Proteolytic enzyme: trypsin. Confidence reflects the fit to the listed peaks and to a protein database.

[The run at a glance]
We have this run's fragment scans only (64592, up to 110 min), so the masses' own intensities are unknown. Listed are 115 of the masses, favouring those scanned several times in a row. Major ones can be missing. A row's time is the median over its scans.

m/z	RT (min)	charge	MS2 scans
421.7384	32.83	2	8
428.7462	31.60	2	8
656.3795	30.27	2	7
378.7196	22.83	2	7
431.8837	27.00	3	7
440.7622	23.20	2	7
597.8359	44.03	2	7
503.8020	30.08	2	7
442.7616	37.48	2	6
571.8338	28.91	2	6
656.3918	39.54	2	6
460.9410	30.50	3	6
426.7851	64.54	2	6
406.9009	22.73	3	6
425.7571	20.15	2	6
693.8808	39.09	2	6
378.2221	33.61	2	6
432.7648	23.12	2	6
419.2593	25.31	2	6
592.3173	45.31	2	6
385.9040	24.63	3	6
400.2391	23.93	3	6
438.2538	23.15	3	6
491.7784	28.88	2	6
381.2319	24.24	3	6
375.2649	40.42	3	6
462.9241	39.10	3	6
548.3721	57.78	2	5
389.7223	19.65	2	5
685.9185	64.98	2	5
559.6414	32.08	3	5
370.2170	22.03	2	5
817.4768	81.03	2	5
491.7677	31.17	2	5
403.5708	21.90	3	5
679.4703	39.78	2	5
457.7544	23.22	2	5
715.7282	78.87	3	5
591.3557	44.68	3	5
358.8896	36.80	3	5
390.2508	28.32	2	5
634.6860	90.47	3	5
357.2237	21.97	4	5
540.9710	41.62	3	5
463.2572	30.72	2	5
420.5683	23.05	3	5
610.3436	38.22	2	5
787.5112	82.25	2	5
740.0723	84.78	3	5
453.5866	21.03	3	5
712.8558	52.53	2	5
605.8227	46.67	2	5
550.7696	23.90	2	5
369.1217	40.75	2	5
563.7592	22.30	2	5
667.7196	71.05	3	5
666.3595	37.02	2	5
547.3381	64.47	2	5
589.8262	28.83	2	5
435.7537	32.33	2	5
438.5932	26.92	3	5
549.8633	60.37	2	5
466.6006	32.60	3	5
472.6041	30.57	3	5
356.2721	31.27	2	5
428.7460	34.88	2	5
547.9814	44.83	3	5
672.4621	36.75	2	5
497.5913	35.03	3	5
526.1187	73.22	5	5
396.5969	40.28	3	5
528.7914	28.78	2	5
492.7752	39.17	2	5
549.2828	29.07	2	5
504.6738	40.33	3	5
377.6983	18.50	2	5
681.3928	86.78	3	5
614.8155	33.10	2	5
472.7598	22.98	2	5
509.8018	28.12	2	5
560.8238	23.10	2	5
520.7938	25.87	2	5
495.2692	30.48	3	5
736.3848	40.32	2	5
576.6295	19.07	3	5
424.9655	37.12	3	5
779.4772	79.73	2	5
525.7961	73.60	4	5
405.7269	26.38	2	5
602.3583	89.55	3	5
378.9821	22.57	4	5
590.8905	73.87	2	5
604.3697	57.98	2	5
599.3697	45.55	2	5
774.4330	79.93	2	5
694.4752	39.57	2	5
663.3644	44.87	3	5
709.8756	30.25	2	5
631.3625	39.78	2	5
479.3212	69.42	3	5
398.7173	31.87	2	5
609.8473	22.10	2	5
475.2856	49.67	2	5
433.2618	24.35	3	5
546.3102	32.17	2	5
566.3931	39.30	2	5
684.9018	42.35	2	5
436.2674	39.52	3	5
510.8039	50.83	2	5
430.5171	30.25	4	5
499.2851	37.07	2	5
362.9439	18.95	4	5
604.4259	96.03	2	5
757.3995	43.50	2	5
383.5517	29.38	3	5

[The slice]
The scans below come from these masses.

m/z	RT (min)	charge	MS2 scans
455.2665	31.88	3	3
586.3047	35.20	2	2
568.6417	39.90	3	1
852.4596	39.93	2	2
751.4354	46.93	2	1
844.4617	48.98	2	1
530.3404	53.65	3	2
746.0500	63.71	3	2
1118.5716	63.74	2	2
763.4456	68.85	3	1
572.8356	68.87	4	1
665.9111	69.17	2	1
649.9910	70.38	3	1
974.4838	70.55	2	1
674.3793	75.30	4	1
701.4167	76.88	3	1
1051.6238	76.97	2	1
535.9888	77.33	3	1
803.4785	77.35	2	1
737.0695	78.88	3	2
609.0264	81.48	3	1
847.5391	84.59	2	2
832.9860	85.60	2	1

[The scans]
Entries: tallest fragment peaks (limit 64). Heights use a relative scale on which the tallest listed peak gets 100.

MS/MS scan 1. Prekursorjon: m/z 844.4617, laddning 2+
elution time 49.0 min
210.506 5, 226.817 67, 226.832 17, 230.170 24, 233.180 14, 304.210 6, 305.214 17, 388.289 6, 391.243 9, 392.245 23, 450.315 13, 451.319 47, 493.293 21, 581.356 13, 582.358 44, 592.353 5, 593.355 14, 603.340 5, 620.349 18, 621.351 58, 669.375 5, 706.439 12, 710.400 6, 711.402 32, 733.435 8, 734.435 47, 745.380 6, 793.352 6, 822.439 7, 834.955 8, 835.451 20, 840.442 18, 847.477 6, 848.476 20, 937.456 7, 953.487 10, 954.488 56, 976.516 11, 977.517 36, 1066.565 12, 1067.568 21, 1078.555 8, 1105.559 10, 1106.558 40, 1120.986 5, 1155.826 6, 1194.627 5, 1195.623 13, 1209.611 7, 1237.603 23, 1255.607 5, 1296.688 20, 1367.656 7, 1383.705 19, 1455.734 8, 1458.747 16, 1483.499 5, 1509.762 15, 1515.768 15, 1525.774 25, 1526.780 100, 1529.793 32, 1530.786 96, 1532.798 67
Marked peaks:
y1 +K[TMTpro]: 451.319
y2 +M: 582.358
y3 +E: 711.402
y4 +E: 840.442
y5 +N: 954.488
y6 +I: 1067.568
y7 +Q: 1195.623
b1 +[TMTpro]-S: 392.245
b2 +T: 493.293
b3 +Q: 621.351
b4 +I: 734.435
b5 +N: 848.476
b6 +E: 977.517
b7 +E: 1106.558
b8 +M: 1237.603
y4-H2O: 822.439
y5-NH3: 937.456
b3-H2O: 603.340
a3: 593.355
a4: 706.439
a8: 1209.611
precursor-H2O(2+): 835.451
cleaved tag: 305.214
Call: [TMTpro]-STQINEEMK[TMTpro] - 99%

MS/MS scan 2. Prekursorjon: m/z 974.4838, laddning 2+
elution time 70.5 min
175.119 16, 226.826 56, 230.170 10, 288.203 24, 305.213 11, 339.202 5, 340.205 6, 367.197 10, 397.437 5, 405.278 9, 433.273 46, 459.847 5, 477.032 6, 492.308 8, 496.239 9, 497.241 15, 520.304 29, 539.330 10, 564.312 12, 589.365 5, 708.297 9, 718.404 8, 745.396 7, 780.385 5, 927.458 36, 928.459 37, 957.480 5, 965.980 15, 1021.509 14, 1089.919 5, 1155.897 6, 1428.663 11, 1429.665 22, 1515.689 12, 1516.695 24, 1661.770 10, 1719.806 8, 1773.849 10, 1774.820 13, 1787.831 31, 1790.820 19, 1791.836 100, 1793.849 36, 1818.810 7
Marked peaks:
y1 +R: 175.119
y2 +L: 288.203
y4 +FE: 564.312
y6 +SE: 780.385
y7 +F: 927.458
y12: 1428.663
y13 +S: 1515.689
b1 +[TMTpro]-Q: 433.273
b2 +S: 520.304
b4 +PT: 718.404
b7 +STD: 1021.509
b13: 1773.849
a1: 405.278
a2: 492.308
a3: 589.365
cleaved tag: 305.213
y7 iso1: 928.459
Call: [TMTpro]-QSPTSTDFSEFELR - 99%

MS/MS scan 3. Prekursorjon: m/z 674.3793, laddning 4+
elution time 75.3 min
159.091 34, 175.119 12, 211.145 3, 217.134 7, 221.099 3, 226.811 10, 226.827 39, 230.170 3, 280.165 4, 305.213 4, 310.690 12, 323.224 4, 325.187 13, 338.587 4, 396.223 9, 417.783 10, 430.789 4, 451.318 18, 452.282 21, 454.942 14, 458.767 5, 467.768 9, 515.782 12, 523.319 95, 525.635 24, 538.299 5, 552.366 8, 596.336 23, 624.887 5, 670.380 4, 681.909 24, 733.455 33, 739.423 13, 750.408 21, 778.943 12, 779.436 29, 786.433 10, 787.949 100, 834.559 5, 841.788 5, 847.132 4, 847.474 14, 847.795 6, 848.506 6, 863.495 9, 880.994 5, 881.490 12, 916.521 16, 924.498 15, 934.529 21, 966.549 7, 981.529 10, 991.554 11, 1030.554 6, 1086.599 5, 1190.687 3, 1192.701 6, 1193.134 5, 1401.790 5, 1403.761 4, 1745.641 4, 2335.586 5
Marked peaks:
y1 +R: 175.119
y4 +K[TMTpro]AR: 834.559
y4(2+): 417.783
y8(2+): 624.887
y9(2+) +N: 681.909
y9(3+): 454.942
y10(2+) +D: 739.423
y11(2+) +P: 787.949
y11(3+): 525.635
y12(2+) +W: 880.994
y13(2+) +S: 924.498
y14(2+) +N: 981.529
y16(2+) +PL: 1086.599
b1 +[TMTpro]-F: 452.282
b2 +A: 523.319
b4 +PL: 733.455
b6 +NS: 934.529
y11-H2O(2+): 778.943
y11-NH3(2+): 779.436
b6-H2O: 916.521
internal-PL: 211.145
internal-PLN: 325.187
internal-APLN: 396.223
imm. W: 159.091
cleaved tag: 305.213
Call: [TMTpro]-FAPLNSWPDNVSLDK[TMTpro]ARR - 99%

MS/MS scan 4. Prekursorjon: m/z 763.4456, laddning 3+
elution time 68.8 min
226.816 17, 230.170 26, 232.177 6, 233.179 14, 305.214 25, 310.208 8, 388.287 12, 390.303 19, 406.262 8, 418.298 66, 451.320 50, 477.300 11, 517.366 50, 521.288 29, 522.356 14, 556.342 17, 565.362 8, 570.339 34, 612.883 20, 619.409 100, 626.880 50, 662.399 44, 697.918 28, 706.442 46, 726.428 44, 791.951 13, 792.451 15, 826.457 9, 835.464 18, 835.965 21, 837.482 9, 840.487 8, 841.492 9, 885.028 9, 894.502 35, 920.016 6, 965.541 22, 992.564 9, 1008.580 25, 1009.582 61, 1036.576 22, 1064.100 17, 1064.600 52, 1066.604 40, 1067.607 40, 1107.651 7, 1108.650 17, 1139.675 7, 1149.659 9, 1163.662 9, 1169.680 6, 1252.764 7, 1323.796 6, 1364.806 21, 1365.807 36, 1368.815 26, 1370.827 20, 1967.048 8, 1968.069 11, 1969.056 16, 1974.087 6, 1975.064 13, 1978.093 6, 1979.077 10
Marked peaks:
y1 +K[TMTpro]: 451.320
y2 +A: 522.356
y3 +P: 619.409
y3(2+): 310.208
y4 +S: 706.442
y5 +M: 837.482
y6 +G: 894.502
y7 +A: 965.541
y8 +A: 1036.576
y9 +L: 1149.659
b1 +[TMTpro]-T: 406.262
b2 +D: 521.288
b3(2+) +K[TMTpro]: 477.300
b4 +W: 1139.675
b4(2+): 570.339
b5 +L: 1252.764
b5(2+): 626.880
b6 +A: 1323.796
b6(2+): 662.399
b7(2+) +A: 697.918
b8(2+) +G: 726.428
b9(2+) +M: 791.951
b10(2+) +S: 835.464
b10-H2O(2+): 826.457
cleaved tag: 305.214
b9(2+) iso1: 792.451
b10(2+) iso1: 835.965
Call: [TMTpro]-TDK[TMTpro]WLAAGMSPAK[TMTpro] - 99%

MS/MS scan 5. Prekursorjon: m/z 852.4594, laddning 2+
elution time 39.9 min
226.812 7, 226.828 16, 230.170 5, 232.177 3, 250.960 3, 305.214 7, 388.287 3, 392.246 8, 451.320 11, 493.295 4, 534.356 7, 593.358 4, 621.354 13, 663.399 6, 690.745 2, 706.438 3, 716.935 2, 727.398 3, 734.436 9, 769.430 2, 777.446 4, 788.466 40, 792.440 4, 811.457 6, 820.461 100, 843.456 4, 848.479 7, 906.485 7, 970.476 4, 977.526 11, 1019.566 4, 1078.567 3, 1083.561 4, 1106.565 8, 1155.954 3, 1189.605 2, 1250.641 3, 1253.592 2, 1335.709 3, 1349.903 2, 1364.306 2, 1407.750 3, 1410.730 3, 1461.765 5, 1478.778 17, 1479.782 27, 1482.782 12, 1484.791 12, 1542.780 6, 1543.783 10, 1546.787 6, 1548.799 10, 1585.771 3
Compared with scan 1, the neutral mass is about 16.00 Da heavier. Recurring here: that scan's b1, b2, b3, b4, b5, b6, b7 and y1. Shifted by that mass: that scan's b8 to 1253.592, y3 to 727.398, y5 to 970.476, y6 to 1083.561.
Marked peaks:
y1 +K[TMTpro]: 451.320
y3 +EM[Oxidation]: 727.398
y5 +NE: 970.476
y6 +I: 1083.561
b1 +[TMTpro]-S: 392.246
b2 +T: 493.295
b3 +Q: 621.354
b4 +I: 734.436
b5 +N: 848.479
b6 +E: 977.526
b7 +E: 1106.565
b8 +M[Oxidation]: 1253.592
y2-CH4SO: 534.356
y3-CH4SO: 663.399
y4-CH4SO: 792.440
y5-CH4SO: 906.485
y6-CH4SO: 1019.566
b8-CH4SO: 1189.605
a3: 593.358
a4: 706.438
a7: 1078.567
precursor-CH4SO(2+): 820.461
precursor-H2O(2+): 843.456
cleaved tag: 305.214
Call: [TMTpro]-STQINEEM[Oxidation]K[TMTpro] - 99%

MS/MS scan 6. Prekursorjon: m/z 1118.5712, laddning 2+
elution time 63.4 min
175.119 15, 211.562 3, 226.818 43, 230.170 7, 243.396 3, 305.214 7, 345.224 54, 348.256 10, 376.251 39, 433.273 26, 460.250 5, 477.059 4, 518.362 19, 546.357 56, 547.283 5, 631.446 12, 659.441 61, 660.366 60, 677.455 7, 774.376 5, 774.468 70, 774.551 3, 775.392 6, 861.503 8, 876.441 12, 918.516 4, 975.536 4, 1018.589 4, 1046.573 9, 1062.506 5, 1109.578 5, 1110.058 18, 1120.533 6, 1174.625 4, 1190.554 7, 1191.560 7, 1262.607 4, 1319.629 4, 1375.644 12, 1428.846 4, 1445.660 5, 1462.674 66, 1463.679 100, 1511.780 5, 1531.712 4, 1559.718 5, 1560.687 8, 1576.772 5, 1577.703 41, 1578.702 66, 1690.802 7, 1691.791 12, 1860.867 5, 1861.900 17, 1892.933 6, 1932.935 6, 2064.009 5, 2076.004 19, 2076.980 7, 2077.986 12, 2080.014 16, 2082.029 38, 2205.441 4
Marked peaks:
y1 +R: 175.119
y3 +AV: 345.224
y4 +D: 460.250
y5 +S: 547.283
y6 +L: 660.366
y7 +D: 775.392
y8 +T: 876.441
y10 +GE: 1062.506
y12 +AG: 1190.554
y15 +GGA: 1375.644
y16 +S: 1462.674
y17 +N[Deamidated]: 1577.703
b1 +[TMTpro]-A: 376.251
b2 +G: 433.273
b3 +L: 546.357
b4 +I: 659.441
b5 +N[Deamidated]: 774.468
b6 +S: 861.503
b7 +G: 918.516
b8 +G: 975.536
b9 +A: 1046.573
b15: 1576.772
y16-NH3: 1445.660
y17-NH3: 1560.687
a1: 348.256
a3: 518.362
a4: 631.446
a9: 1018.589
precursor-NH3(2+): 1110.058
cleaved tag: 305.214
y12 iso1: 1191.560
y16 iso1: 1463.679
y17 iso1: 1578.702
Call: [TMTpro]-AGLIN[Deamidated]SGGAAGGETDLSDAVR - 99%

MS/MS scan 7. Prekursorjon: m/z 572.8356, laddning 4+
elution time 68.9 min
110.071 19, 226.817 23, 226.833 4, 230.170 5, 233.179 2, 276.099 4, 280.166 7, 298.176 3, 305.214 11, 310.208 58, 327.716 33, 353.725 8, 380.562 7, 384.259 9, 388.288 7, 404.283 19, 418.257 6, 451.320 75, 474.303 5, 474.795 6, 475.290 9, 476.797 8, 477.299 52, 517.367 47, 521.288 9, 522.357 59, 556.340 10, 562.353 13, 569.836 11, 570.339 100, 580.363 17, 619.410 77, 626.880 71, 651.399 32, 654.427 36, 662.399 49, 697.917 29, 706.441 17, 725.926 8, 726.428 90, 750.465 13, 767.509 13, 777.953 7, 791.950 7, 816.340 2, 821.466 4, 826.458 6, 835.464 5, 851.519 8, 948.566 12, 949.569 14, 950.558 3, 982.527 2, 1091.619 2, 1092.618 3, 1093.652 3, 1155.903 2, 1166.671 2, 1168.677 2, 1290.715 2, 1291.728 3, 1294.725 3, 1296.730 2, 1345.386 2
The same neutral mass as scan 4, in a different charge state and at about the same time. The peaks in common include that scan's b8(2+), b9(2+), b10(2+), y1, y2, y3, y3(2+) and y4.
Marked peaks:
y1 +K[TMTpro]: 451.320
y2 +A: 522.357
y3 +P: 619.410
y3(2+): 310.208
y4 +S: 706.441
y4(2+): 353.725
b2 +[TMTpro]-TD: 521.288
b3(2+) +K[TMTpro]: 477.299
b4(2+) +W: 570.339
b5(2+) +L: 626.880
b6(2+) +A: 662.399
b7(2+) +A: 697.917
b8(2+) +G: 726.428
b9(2+) +M: 791.950
b10(2+) +S: 835.464
b10-H2O(2+): 826.458
internal-GMS: 276.099
cleaved tag: 305.214
Call: [TMTpro]-TDK[TMTpro]WLAAGMSPAK[TMTpro] - 99%
Likely also present: [TMTpro]-VLHLPTVAEK[TMTpro] (3+, m/z 572.36): b2 517.367, y2 580.363, y3 651.399, b3 654.427, y4 750.465, b4 767.509, y5 851.519, y6 948.566

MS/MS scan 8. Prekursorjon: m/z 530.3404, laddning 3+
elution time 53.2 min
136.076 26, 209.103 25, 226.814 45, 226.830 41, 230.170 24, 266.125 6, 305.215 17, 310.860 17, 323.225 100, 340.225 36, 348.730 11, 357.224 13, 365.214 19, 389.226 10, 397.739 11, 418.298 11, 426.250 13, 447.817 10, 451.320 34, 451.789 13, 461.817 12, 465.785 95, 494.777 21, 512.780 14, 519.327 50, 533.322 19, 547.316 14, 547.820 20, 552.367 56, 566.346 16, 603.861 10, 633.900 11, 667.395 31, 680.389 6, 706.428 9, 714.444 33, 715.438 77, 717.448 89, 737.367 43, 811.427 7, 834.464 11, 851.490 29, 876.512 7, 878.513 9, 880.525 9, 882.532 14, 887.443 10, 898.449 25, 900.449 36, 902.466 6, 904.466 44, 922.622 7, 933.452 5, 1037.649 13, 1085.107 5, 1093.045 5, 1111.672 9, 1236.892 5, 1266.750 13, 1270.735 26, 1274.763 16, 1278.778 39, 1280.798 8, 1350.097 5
Marked peaks: no assignments
Call: no peptide assigned

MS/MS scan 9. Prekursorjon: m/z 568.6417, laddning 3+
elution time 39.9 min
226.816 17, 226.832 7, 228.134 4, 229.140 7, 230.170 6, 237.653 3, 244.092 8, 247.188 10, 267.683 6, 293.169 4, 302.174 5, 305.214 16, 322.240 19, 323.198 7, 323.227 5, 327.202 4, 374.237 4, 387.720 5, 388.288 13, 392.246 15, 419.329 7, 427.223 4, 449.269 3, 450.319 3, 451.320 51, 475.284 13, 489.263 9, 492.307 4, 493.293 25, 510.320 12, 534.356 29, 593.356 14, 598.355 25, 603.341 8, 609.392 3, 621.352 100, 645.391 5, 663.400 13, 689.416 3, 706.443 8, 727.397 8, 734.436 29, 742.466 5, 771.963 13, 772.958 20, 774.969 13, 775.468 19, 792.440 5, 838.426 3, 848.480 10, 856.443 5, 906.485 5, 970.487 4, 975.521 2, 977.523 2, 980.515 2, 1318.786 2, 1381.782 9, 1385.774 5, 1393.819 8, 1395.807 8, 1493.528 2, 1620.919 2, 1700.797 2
Same neutral mass as scan 5, in a different charge state and at about the same time. Recurring here: that scan's b2, b3, b4, b5, b6, y1, y3 and y5.
Marked peaks:
y1 +K[TMTpro]: 451.320
y2 +M[Oxidation]: 598.355
y3 +E: 727.397
y4 +E: 856.443
y5 +N: 970.487
b1 +[TMTpro]-S: 392.246
b2 +T: 493.293
b3 +Q: 621.352
b4 +I: 734.436
b5 +N: 848.480
b6 +E: 977.523
y2-CH4SO: 534.356
y3-CH4SO: 663.400
y4-CH4SO: 792.440
y4-H2O: 838.426
y5-CH4SO: 906.485
b2-H2O: 475.284
b3-H2O: 603.341
a3: 593.356
a4: 706.443
internal-IN: 228.134
internal-NE: 244.092
cleaved tag: 305.214
Call: [TMTpro]-STQINEEM[Oxidation]K[TMTpro] - 99%

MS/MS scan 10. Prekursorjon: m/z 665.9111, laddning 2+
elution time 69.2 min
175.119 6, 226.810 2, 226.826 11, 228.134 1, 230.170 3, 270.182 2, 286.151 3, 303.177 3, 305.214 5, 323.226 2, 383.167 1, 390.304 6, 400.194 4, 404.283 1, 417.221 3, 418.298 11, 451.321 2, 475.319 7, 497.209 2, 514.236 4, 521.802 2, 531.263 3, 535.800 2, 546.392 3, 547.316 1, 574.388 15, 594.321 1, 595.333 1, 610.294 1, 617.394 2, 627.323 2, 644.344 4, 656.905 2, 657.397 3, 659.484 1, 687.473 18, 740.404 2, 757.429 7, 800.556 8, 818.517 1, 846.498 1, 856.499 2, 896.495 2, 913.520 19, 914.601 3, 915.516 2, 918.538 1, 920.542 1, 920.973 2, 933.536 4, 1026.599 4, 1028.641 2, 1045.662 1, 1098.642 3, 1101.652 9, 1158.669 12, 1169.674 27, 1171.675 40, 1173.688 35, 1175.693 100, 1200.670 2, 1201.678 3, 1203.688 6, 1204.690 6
Marked peaks:
y1 +R: 175.119
y2 +Q: 303.177
y3 +N: 417.221
y4 +N: 531.263
y5 +L: 644.344
y6 +L: 757.429
y7 +V: 856.499
y8 +G: 913.520
b1 +[TMTpro]-L: 418.298
b2 +G: 475.319
b3 +V: 574.388
b4 +L: 687.473
b5 +L: 800.556
b6 +N: 914.601
b7 +N: 1028.641
y2-NH3: 286.151
y3-NH3: 400.194
y4-NH3: 514.236
y5-NH3: 627.323
y6-NH3: 740.404
y8-NH3: 896.495
a1: 390.304
a3: 546.392
precursor-H2O(2+): 656.905
precursor-NH3(2+): 657.397
internal-GVL: 270.182
cleaved tag: 305.214
Call: [TMTpro]-LGVLLNNQR - 99%

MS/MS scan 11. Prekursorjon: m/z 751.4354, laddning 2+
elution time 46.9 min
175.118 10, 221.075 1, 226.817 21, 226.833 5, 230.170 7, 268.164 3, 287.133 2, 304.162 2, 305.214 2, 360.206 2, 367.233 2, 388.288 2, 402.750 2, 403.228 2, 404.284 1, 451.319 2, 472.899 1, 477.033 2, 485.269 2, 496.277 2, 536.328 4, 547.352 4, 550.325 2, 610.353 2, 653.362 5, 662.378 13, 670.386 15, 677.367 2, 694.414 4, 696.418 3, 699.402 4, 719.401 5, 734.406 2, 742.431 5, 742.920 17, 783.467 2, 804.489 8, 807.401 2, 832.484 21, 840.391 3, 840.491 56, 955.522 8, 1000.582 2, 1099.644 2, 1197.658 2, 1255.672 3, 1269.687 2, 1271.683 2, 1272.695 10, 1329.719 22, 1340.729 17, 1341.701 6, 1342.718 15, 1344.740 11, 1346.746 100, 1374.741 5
Marked peaks:
y1 +R: 175.118
y2 +E: 304.162
y3 +V: 403.228
y6 +PAV: 670.386
y7 +I: 783.467
y8 +G: 840.491
y9 +D: 955.522
y10(2+) +K[TMTpro]: 694.414
b2 +NK[TMTpro]: 547.352
b3 +D: 662.378
b4 +G: 719.401
b5 +I: 832.484
b7 +PA: 1000.582
b8 +V: 1099.644
b8(2+): 550.325
y2-NH3: 287.133
y4-NH3: 485.269
y6-NH3: 653.362
a5: 804.489
precursor-H2O(2+): 742.431
precursor-NH3(2+): 742.920
internal-GIP: 268.164
internal-PAVV: 367.233
internal-PAVVE: 496.277
cleaved tag: 305.214
Call: NK[TMTpro]DGIPAVVER - 99%

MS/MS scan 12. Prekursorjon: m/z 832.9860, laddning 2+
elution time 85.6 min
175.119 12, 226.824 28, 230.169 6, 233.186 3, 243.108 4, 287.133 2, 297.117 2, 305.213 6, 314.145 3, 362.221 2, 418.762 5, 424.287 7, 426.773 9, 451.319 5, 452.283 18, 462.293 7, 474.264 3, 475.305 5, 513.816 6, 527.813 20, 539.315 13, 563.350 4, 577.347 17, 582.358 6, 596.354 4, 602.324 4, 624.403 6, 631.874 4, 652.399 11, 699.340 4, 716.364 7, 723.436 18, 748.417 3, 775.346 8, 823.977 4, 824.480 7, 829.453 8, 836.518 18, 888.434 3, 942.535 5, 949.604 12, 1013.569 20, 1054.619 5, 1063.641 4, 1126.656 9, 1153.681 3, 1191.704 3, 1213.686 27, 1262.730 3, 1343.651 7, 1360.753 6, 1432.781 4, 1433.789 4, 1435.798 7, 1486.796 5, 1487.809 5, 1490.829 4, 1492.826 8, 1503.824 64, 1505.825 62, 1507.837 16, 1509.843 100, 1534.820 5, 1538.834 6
Marked peaks:
y1 +R: 175.119
y4 +AVE: 474.264
y5 +Q: 602.324
y6 +N: 716.364
y7 +L: 829.453
y8 +L: 942.535
y9 +A: 1013.569
y10 +I: 1126.656
y11 +S: 1213.686
b1 +[TMTpro]-F: 452.283
b2 +S: 539.315
b3 +I: 652.399
b4 +A: 723.436
b5 +L: 836.518
b6 +L: 949.604
b7 +N: 1063.641
b8 +Q: 1191.704
b9 +A: 1262.730
b11 +VE: 1490.829
y2-NH3: 287.133
y6-NH3: 699.340
a1: 424.287
a3: 624.403
precursor-H2O(2+): 823.977
precursor-NH3(2+): 824.480
internal-NQA: 314.145
cleaved tag: 305.213
Call: [TMTpro]-FSIALLNQAVER - 99%

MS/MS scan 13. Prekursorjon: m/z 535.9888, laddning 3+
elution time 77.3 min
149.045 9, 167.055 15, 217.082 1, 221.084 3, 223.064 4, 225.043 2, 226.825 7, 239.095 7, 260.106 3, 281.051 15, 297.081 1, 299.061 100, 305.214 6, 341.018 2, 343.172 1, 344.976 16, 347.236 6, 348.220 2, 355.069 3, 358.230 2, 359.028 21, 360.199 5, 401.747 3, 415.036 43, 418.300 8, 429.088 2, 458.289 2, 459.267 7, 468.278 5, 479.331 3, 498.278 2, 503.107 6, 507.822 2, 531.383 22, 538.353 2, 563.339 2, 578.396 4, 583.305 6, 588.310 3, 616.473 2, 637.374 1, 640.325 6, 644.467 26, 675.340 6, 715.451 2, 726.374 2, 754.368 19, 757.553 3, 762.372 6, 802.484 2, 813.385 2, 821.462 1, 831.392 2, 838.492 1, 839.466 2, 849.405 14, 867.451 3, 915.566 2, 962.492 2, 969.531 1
Marked peaks:
y3 +GQR: 360.199
y4 +V: 459.267
y5 +E: 588.310
y6 +S: 675.340
y7 +S: 762.372
y8 +S: 849.405
y9 +I: 962.492
b1 +[TMTpro]-L: 418.300
b2 +L: 531.383
b3 +L: 644.467
b4 +I: 757.553
y3-NH3: 343.172
y8-H2O: 831.392
a3: 616.473
cleaved tag: 305.214
Call: [TMTpro]-LLLISSSEVGQR - 99%

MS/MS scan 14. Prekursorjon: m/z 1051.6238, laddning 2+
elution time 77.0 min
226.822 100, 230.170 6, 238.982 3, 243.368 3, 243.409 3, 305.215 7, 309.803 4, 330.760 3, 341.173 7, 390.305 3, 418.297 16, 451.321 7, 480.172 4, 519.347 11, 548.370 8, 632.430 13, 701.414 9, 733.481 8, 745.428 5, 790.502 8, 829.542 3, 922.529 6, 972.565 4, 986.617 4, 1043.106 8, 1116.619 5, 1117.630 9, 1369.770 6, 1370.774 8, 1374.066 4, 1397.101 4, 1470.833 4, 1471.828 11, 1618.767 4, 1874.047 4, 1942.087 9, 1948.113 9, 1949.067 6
Marked peaks:
y1 +K[TMTpro]: 451.321
y3 +SY: 701.414
y6 +GTL: 972.565
y8 +GS: 1116.619
y11 +GPV: 1369.770
y12 +T: 1470.833
b1 +[TMTpro]-L: 418.297
b2 +T: 519.347
b3 +I: 632.430
b4 +T: 733.481
b5 +G: 790.502
b7 +PV: 986.617
a1: 390.305
precursor-NH3(2+): 1043.106
cleaved tag: 305.215
y11 iso1: 1370.774
Call: [TMTpro]-LTITGPVGSGTLSYK[TMTpro] - 99%

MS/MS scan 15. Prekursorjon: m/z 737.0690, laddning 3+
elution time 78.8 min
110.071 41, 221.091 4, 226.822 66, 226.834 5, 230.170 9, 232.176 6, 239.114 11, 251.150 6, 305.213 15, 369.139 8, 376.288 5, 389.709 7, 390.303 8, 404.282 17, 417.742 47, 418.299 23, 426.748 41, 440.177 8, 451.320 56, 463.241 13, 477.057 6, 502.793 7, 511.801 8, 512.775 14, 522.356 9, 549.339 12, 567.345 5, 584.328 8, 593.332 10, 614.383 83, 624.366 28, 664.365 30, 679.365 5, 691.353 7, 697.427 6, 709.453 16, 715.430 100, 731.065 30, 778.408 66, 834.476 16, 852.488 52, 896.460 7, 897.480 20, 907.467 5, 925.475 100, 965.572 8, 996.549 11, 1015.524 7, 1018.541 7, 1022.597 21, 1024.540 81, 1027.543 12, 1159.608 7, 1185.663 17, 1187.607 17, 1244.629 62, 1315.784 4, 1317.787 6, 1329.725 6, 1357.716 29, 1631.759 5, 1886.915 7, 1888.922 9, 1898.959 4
Marked peaks:
y1 +K[TMTpro]: 451.320
y2 +Y: 614.383
y3 +T: 715.430
y4 +H: 852.488
y4(2+): 426.748
y5 +I: 965.572
y6 +G: 1022.597
y6(2+): 511.801
y7 +Y: 1185.663
y7(2+): 593.332
y13(2+): 896.460
b1 +[TMTpro]-L: 418.299
b2 +M: 549.339
b3 +D: 664.365
b5 +GG: 778.408
b6 +F: 925.475
b7 +V: 1024.540
b8 +Y: 1187.607
b9 +G: 1244.629
b10 +I: 1357.716
y3-H2O: 697.427
y4-H2O: 834.476
y4-H2O(2+): 417.742
y6-H2O(2+): 502.793
y7-H2O(2+): 584.328
b6-H2O: 907.467
a1: 390.303
a6: 897.480
a7: 996.549
a8: 1159.608
a10: 1329.725
precursor-H2O(3+): 731.065
internal-YG: 221.091
internal-HT: 239.114
internal-IH: 251.150
imm. H: 110.071
cleaved tag: 305.213
Call: [TMTpro]-LMDGGFVYGIHTYK[TMTpro] - 99%

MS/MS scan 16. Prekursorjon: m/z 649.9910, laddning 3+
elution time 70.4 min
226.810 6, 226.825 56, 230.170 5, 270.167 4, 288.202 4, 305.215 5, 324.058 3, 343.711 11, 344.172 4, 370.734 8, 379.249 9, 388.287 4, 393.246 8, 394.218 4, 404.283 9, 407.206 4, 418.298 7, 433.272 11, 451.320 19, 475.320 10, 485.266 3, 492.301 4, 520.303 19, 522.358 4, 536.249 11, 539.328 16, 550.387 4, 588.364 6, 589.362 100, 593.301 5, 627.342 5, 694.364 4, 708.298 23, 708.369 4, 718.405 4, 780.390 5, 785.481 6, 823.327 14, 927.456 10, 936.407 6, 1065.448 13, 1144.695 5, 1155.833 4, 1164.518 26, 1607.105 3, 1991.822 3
The same neutral mass as scan 2, in a different charge state and at about the same time. Shared peaks include scan 2's b1, b2, b4, y2, y6 and y7.
Marked peaks:
y2 +LR: 288.202
y6: 780.390
y7 +F: 927.456
b1 +[TMTpro]-Q: 433.272
b2 +S: 520.303
b4 +PT: 718.405
a3: 589.362
cleaved tag: 305.215
Call: [TMTpro]-QSPTSTDFSEFELR - 90%
Likely also present: [TMTpro]-VANPVVELDGDEMTR (3+, m/z 650.34): y3 407.206, b2 475.320, y4 536.249, y6 708.298, b5 785.481, y7 823.327, y8 936.407, y9 1065.448, y10 1164.518

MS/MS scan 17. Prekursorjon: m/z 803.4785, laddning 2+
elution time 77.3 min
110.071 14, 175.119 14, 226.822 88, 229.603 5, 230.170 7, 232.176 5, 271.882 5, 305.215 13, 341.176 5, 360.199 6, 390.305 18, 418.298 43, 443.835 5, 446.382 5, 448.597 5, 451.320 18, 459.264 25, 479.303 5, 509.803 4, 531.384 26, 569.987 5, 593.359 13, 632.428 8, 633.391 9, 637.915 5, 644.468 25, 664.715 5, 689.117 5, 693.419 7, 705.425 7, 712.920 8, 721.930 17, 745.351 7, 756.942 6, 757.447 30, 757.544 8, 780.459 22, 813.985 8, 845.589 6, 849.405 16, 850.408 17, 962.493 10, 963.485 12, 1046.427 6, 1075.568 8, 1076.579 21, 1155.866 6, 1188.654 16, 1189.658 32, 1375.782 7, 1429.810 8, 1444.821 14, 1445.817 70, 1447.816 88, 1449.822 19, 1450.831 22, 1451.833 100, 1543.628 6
Same neutral mass as scan 13, in a different charge state and at about the same time. Shared peaks include scan 13's b1, b2, b3, b4, y3, y4, y8 and y9.
Marked peaks:
y1 +R: 175.119
y3 +GQ: 360.199
y4 +V: 459.264
y8: 849.405
y9 +I: 962.493
y10 +L: 1075.568
y11 +L: 1188.654
b1 +[TMTpro]-L: 418.298
b2 +L: 531.384
b3 +L: 644.468
b4 +I: 757.544
y7-NH3: 745.351
a1: 390.305
cleaved tag: 305.215
y8 iso1: 850.408
Call: [TMTpro]-LLLISSSEVGQR - 99%

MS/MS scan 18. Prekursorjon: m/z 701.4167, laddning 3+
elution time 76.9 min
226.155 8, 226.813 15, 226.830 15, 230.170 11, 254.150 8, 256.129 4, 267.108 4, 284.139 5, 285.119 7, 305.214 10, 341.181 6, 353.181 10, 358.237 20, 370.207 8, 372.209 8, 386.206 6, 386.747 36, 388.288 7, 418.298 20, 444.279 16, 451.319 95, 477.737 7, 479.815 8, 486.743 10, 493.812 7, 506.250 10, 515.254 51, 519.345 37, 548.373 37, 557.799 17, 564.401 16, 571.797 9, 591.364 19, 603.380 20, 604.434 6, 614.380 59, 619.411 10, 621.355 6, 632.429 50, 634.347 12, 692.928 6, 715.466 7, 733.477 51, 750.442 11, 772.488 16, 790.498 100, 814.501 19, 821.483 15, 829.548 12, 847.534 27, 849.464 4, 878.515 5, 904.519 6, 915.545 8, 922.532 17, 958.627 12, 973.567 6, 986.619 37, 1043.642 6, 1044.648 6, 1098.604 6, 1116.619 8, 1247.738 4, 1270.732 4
Same neutral mass as scan 14, at another charge and at about the same time. Shared peaks include scan 14's b1, b2, b3, b4, b5, b7, y1 and y8.
Marked peaks:
y1 +K[TMTpro]: 451.319
y2 +Y: 614.380
y4 +LS: 814.501
y5 +T: 915.545
y8 +GSG: 1116.619
b1 +[TMTpro]-L: 418.298
b2 +T: 519.345
b3 +I: 632.429
b4 +T: 733.477
b5 +G: 790.498
b7 +PV: 986.619
b8 +G: 1043.642
y8-H2O: 1098.604
b4-H2O: 715.466
b5-H2O: 772.488
b11-H2O: 1270.732
a3: 604.434
a7: 958.627
internal-GPV: 254.150
internal-TGP: 256.129
internal-PVGS: 341.181
cleaved tag: 305.214
b8 iso1: 1044.648
Call: [TMTpro]-LTITGPVGSGTLSYK[TMTpro] - 99%

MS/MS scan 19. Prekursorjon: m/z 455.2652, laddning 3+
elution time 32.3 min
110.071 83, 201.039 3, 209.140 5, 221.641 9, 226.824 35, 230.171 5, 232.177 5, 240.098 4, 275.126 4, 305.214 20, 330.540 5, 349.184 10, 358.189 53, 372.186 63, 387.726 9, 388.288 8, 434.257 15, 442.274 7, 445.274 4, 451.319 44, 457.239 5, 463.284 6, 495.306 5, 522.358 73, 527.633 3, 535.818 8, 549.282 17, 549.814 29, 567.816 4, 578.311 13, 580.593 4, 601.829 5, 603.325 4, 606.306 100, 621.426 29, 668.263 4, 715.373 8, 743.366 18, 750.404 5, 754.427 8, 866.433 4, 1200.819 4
Marked peaks:
y1 +K[TMTpro]: 451.319
y2 +A: 522.358
y3 +V: 621.426
b1 +[TMTpro]-E: 434.257
b2 +N[Deamidated]: 549.282
b3 +G: 606.306
b4 +H: 743.366
b4(2+): 372.186
b6(2+) +VA: 457.239
a3: 578.311
a4: 715.373
imm. H: 110.071
cleaved tag: 305.214
Call: [TMTpro]-EN[Deamidated]GHVAK[TMTpro] - 99%

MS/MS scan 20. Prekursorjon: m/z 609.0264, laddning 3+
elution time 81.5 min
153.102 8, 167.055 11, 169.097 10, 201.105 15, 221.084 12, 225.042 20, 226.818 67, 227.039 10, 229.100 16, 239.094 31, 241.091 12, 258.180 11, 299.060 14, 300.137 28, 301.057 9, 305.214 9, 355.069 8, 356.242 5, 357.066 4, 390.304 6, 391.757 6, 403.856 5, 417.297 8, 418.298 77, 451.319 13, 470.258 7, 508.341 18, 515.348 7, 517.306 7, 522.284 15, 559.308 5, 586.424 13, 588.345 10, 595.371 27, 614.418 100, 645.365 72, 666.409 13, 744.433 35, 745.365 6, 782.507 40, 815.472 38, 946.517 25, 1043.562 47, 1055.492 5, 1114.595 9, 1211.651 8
Marked peaks:
y4: 517.306
y5 +A: 588.345
y6 +G: 645.365
y7 +V: 744.433
y8 +A: 815.472
y9 +M: 946.517
y10 +P: 1043.562
y10(2+): 522.284
y11 +A: 1114.595
y12 +P: 1211.651
b1 +[TMTpro]-L: 418.298
b2 +P: 515.348
b3 +V: 614.418
b5 +PA: 782.507
a1: 390.304
a3: 586.424
internal-PA: 169.097
internal-PM-CO: 201.105
internal-PM: 229.100
internal-APM: 300.137
cleaved tag: 305.214
Call: [TMTpro]-LPVPAPMAVGAIQTR - 99%

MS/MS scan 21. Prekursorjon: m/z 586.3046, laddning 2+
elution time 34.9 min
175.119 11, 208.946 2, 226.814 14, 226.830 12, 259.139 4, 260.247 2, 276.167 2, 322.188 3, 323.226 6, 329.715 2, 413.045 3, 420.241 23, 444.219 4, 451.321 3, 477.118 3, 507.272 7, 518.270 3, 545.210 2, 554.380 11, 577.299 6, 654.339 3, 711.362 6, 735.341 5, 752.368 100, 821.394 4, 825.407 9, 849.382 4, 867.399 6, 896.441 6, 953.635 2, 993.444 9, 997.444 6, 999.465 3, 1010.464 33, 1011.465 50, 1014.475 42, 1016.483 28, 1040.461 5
Marked peaks:
y1 +R: 175.119
y2 +T: 276.167
y5 +GNA: 518.270
y7 +SF: 752.368
b1 +[TMTpro]-N[Deamidated]: 420.241
b2 +S: 507.272
b3 +F: 654.339
b4 +G: 711.362
b5 +N: 825.407
b6 +A: 896.441
y2-NH3: 259.139
y4-NH3: 444.219
y7-NH3: 735.341
precursor-H2O(2+): 577.299
Call: [TMTpro]-N[Deamidated]SFGNATR - 99%

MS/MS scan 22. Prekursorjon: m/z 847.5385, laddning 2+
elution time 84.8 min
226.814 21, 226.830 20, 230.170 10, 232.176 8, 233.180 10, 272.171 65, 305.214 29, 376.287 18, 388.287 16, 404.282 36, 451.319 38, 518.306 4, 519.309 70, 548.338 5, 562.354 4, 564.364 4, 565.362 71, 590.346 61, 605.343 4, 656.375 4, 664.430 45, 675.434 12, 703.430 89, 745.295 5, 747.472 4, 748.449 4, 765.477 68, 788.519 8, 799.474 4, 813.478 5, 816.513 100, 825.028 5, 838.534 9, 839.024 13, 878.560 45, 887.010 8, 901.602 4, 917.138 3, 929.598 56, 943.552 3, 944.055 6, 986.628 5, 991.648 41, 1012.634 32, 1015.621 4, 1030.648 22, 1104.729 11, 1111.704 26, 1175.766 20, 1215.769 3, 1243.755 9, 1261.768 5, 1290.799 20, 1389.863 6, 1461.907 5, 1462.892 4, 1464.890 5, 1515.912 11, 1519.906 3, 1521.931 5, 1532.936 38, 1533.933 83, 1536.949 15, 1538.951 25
Marked peaks:
y1 +K[TMTpro]: 451.319
y2 +N: 565.362
y3 +V: 664.430
y4 +T: 765.477
y5 +L: 878.560
y6 +L: 991.648
y7 +L: 1104.729
y8 +A: 1175.766
y9 +D: 1290.799
b1 +[TMTpro]-V: 404.282
b2 +D: 519.309
b3 +A: 590.346
b4 +L: 703.430
b5 +L: 816.513
b6 +L: 929.598
b7 +T: 1030.648
b9 +VN: 1243.755
y2-NH3: 548.338
y4-H2O: 747.472
y4-NH3: 748.449
b7-H2O: 1012.634
b8-H2O: 1111.704
a1: 376.287
a3: 562.354
a4: 675.434
a5: 788.519
a6: 901.602
precursor-H2O(2+): 838.534
precursor-NH3(2+): 839.024
cleaved tag: 305.214
Call: [TMTpro]-VDALLLTVNK[TMTpro] - 99%

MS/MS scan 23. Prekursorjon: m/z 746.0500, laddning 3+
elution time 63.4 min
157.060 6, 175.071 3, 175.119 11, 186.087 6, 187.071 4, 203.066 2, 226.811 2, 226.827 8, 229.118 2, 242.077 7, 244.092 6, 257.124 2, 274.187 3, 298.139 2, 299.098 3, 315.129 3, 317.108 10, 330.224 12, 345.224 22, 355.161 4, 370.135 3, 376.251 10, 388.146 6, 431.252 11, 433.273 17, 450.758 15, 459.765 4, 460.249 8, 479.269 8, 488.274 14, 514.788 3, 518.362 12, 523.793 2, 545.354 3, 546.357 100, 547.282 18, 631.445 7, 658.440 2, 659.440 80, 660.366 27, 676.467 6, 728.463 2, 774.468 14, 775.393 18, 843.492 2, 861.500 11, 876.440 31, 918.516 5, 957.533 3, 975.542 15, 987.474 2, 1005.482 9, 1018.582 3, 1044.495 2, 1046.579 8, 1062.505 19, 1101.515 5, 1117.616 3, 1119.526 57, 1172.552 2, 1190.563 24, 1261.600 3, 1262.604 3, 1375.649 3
The same neutral mass as scan 6, at another charge and at about the same time. The peaks in common include scan 6's y4, y5, y6, y7, y8, y10, y12 and y15.
Marked peaks:
y1 +R: 175.119
y2 +V: 274.187
y3 +A: 345.224
y4 +D: 460.249
y5 +S: 547.282
y6 +L: 660.366
y7 +D: 775.393
y8 +T: 876.440
y9 +E: 1005.482
y10 +G: 1062.505
y11 +G: 1119.526
y12 +A: 1190.563
y13 +A: 1261.600
y15 +GG: 1375.649
b1 +[TMTpro]-A: 376.251
b2 +G: 433.273
b3 +L: 546.357
b4 +I: 659.440
b5 +N[Deamidated]: 774.468
b6 +S: 861.500
b7 +G: 918.516
b8 +G: 975.542
b9 +A: 1046.579
b10 +A: 1117.616
y9-H2O: 987.474
y10-H2O: 1044.495
y11-H2O: 1101.515
y12-H2O: 1172.552
b6-H2O: 843.492
b8-H2O: 957.533
a3: 518.362
a4: 631.445
a9: 1018.582
internal-N[Deamidated]S-CO: 175.071
internal-GGA: 186.087
internal-GE: 187.071
internal-N[Deamidated]S: 203.066
internal-IN[Deamidated]: 229.118
internal-GGE: 244.092
internal-GGAA: 257.124
internal-AGGE: 315.129
internal-N[Deamidated]SGG: 317.108
y13 iso1: 1262.604
Call: [TMTpro]-AGLIN[Deamidated]SGGAAGGETDLSDAVR - 99%

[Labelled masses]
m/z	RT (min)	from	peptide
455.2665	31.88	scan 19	[TMTpro]-EN[Deamidated]GHVAK[TMTpro]
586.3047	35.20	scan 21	[TMTpro]-N[Deamidated]SFGNATR
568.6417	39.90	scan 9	[TMTpro]-STQINEEM[Oxidation]K[TMTpro]
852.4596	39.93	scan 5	[TMTpro]-STQINEEM[Oxidation]K[TMTpro]
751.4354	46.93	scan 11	NK[TMTpro]DGIPAVVER
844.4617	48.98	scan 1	[TMTpro]-STQINEEMK[TMTpro]
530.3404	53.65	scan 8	no label
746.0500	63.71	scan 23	[TMTpro]-AGLIN[Deamidated]SGGAAGGETDLSDAVR
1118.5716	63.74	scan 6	[TMTpro]-AGLIN[Deamidated]SGGAAGGETDLSDAVR
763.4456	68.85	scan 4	[TMTpro]-TDK[TMTpro]WLAAGMSPAK[TMTpro]
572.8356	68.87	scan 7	[TMTpro]-TDK[TMTpro]WLAAGMSPAK[TMTpro]
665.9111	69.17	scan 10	[TMTpro]-LGVLLNNQR
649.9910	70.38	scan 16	[TMTpro]-QSPTSTDFSEFELR
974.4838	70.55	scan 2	[TMTpro]-QSPTSTDFSEFELR
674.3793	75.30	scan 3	[TMTpro]-FAPLNSWPDNVSLDK[TMTpro]ARR
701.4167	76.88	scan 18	[TMTpro]-LTITGPVGSGTLSYK[TMTpro]
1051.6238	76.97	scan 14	[TMTpro]-LTITGPVGSGTLSYK[TMTpro]
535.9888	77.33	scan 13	[TMTpro]-LLLISSSEVGQR
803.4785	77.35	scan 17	[TMTpro]-LLLISSSEVGQR
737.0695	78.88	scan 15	[TMTpro]-LMDGGFVYGIHTYK[TMTpro]
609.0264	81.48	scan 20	[TMTpro]-LPVPAPMAVGAIQTR
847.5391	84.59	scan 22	[TMTpro]-VDALLLTVNK[TMTpro]
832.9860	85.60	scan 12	[TMTpro]-FSIALLNQAVER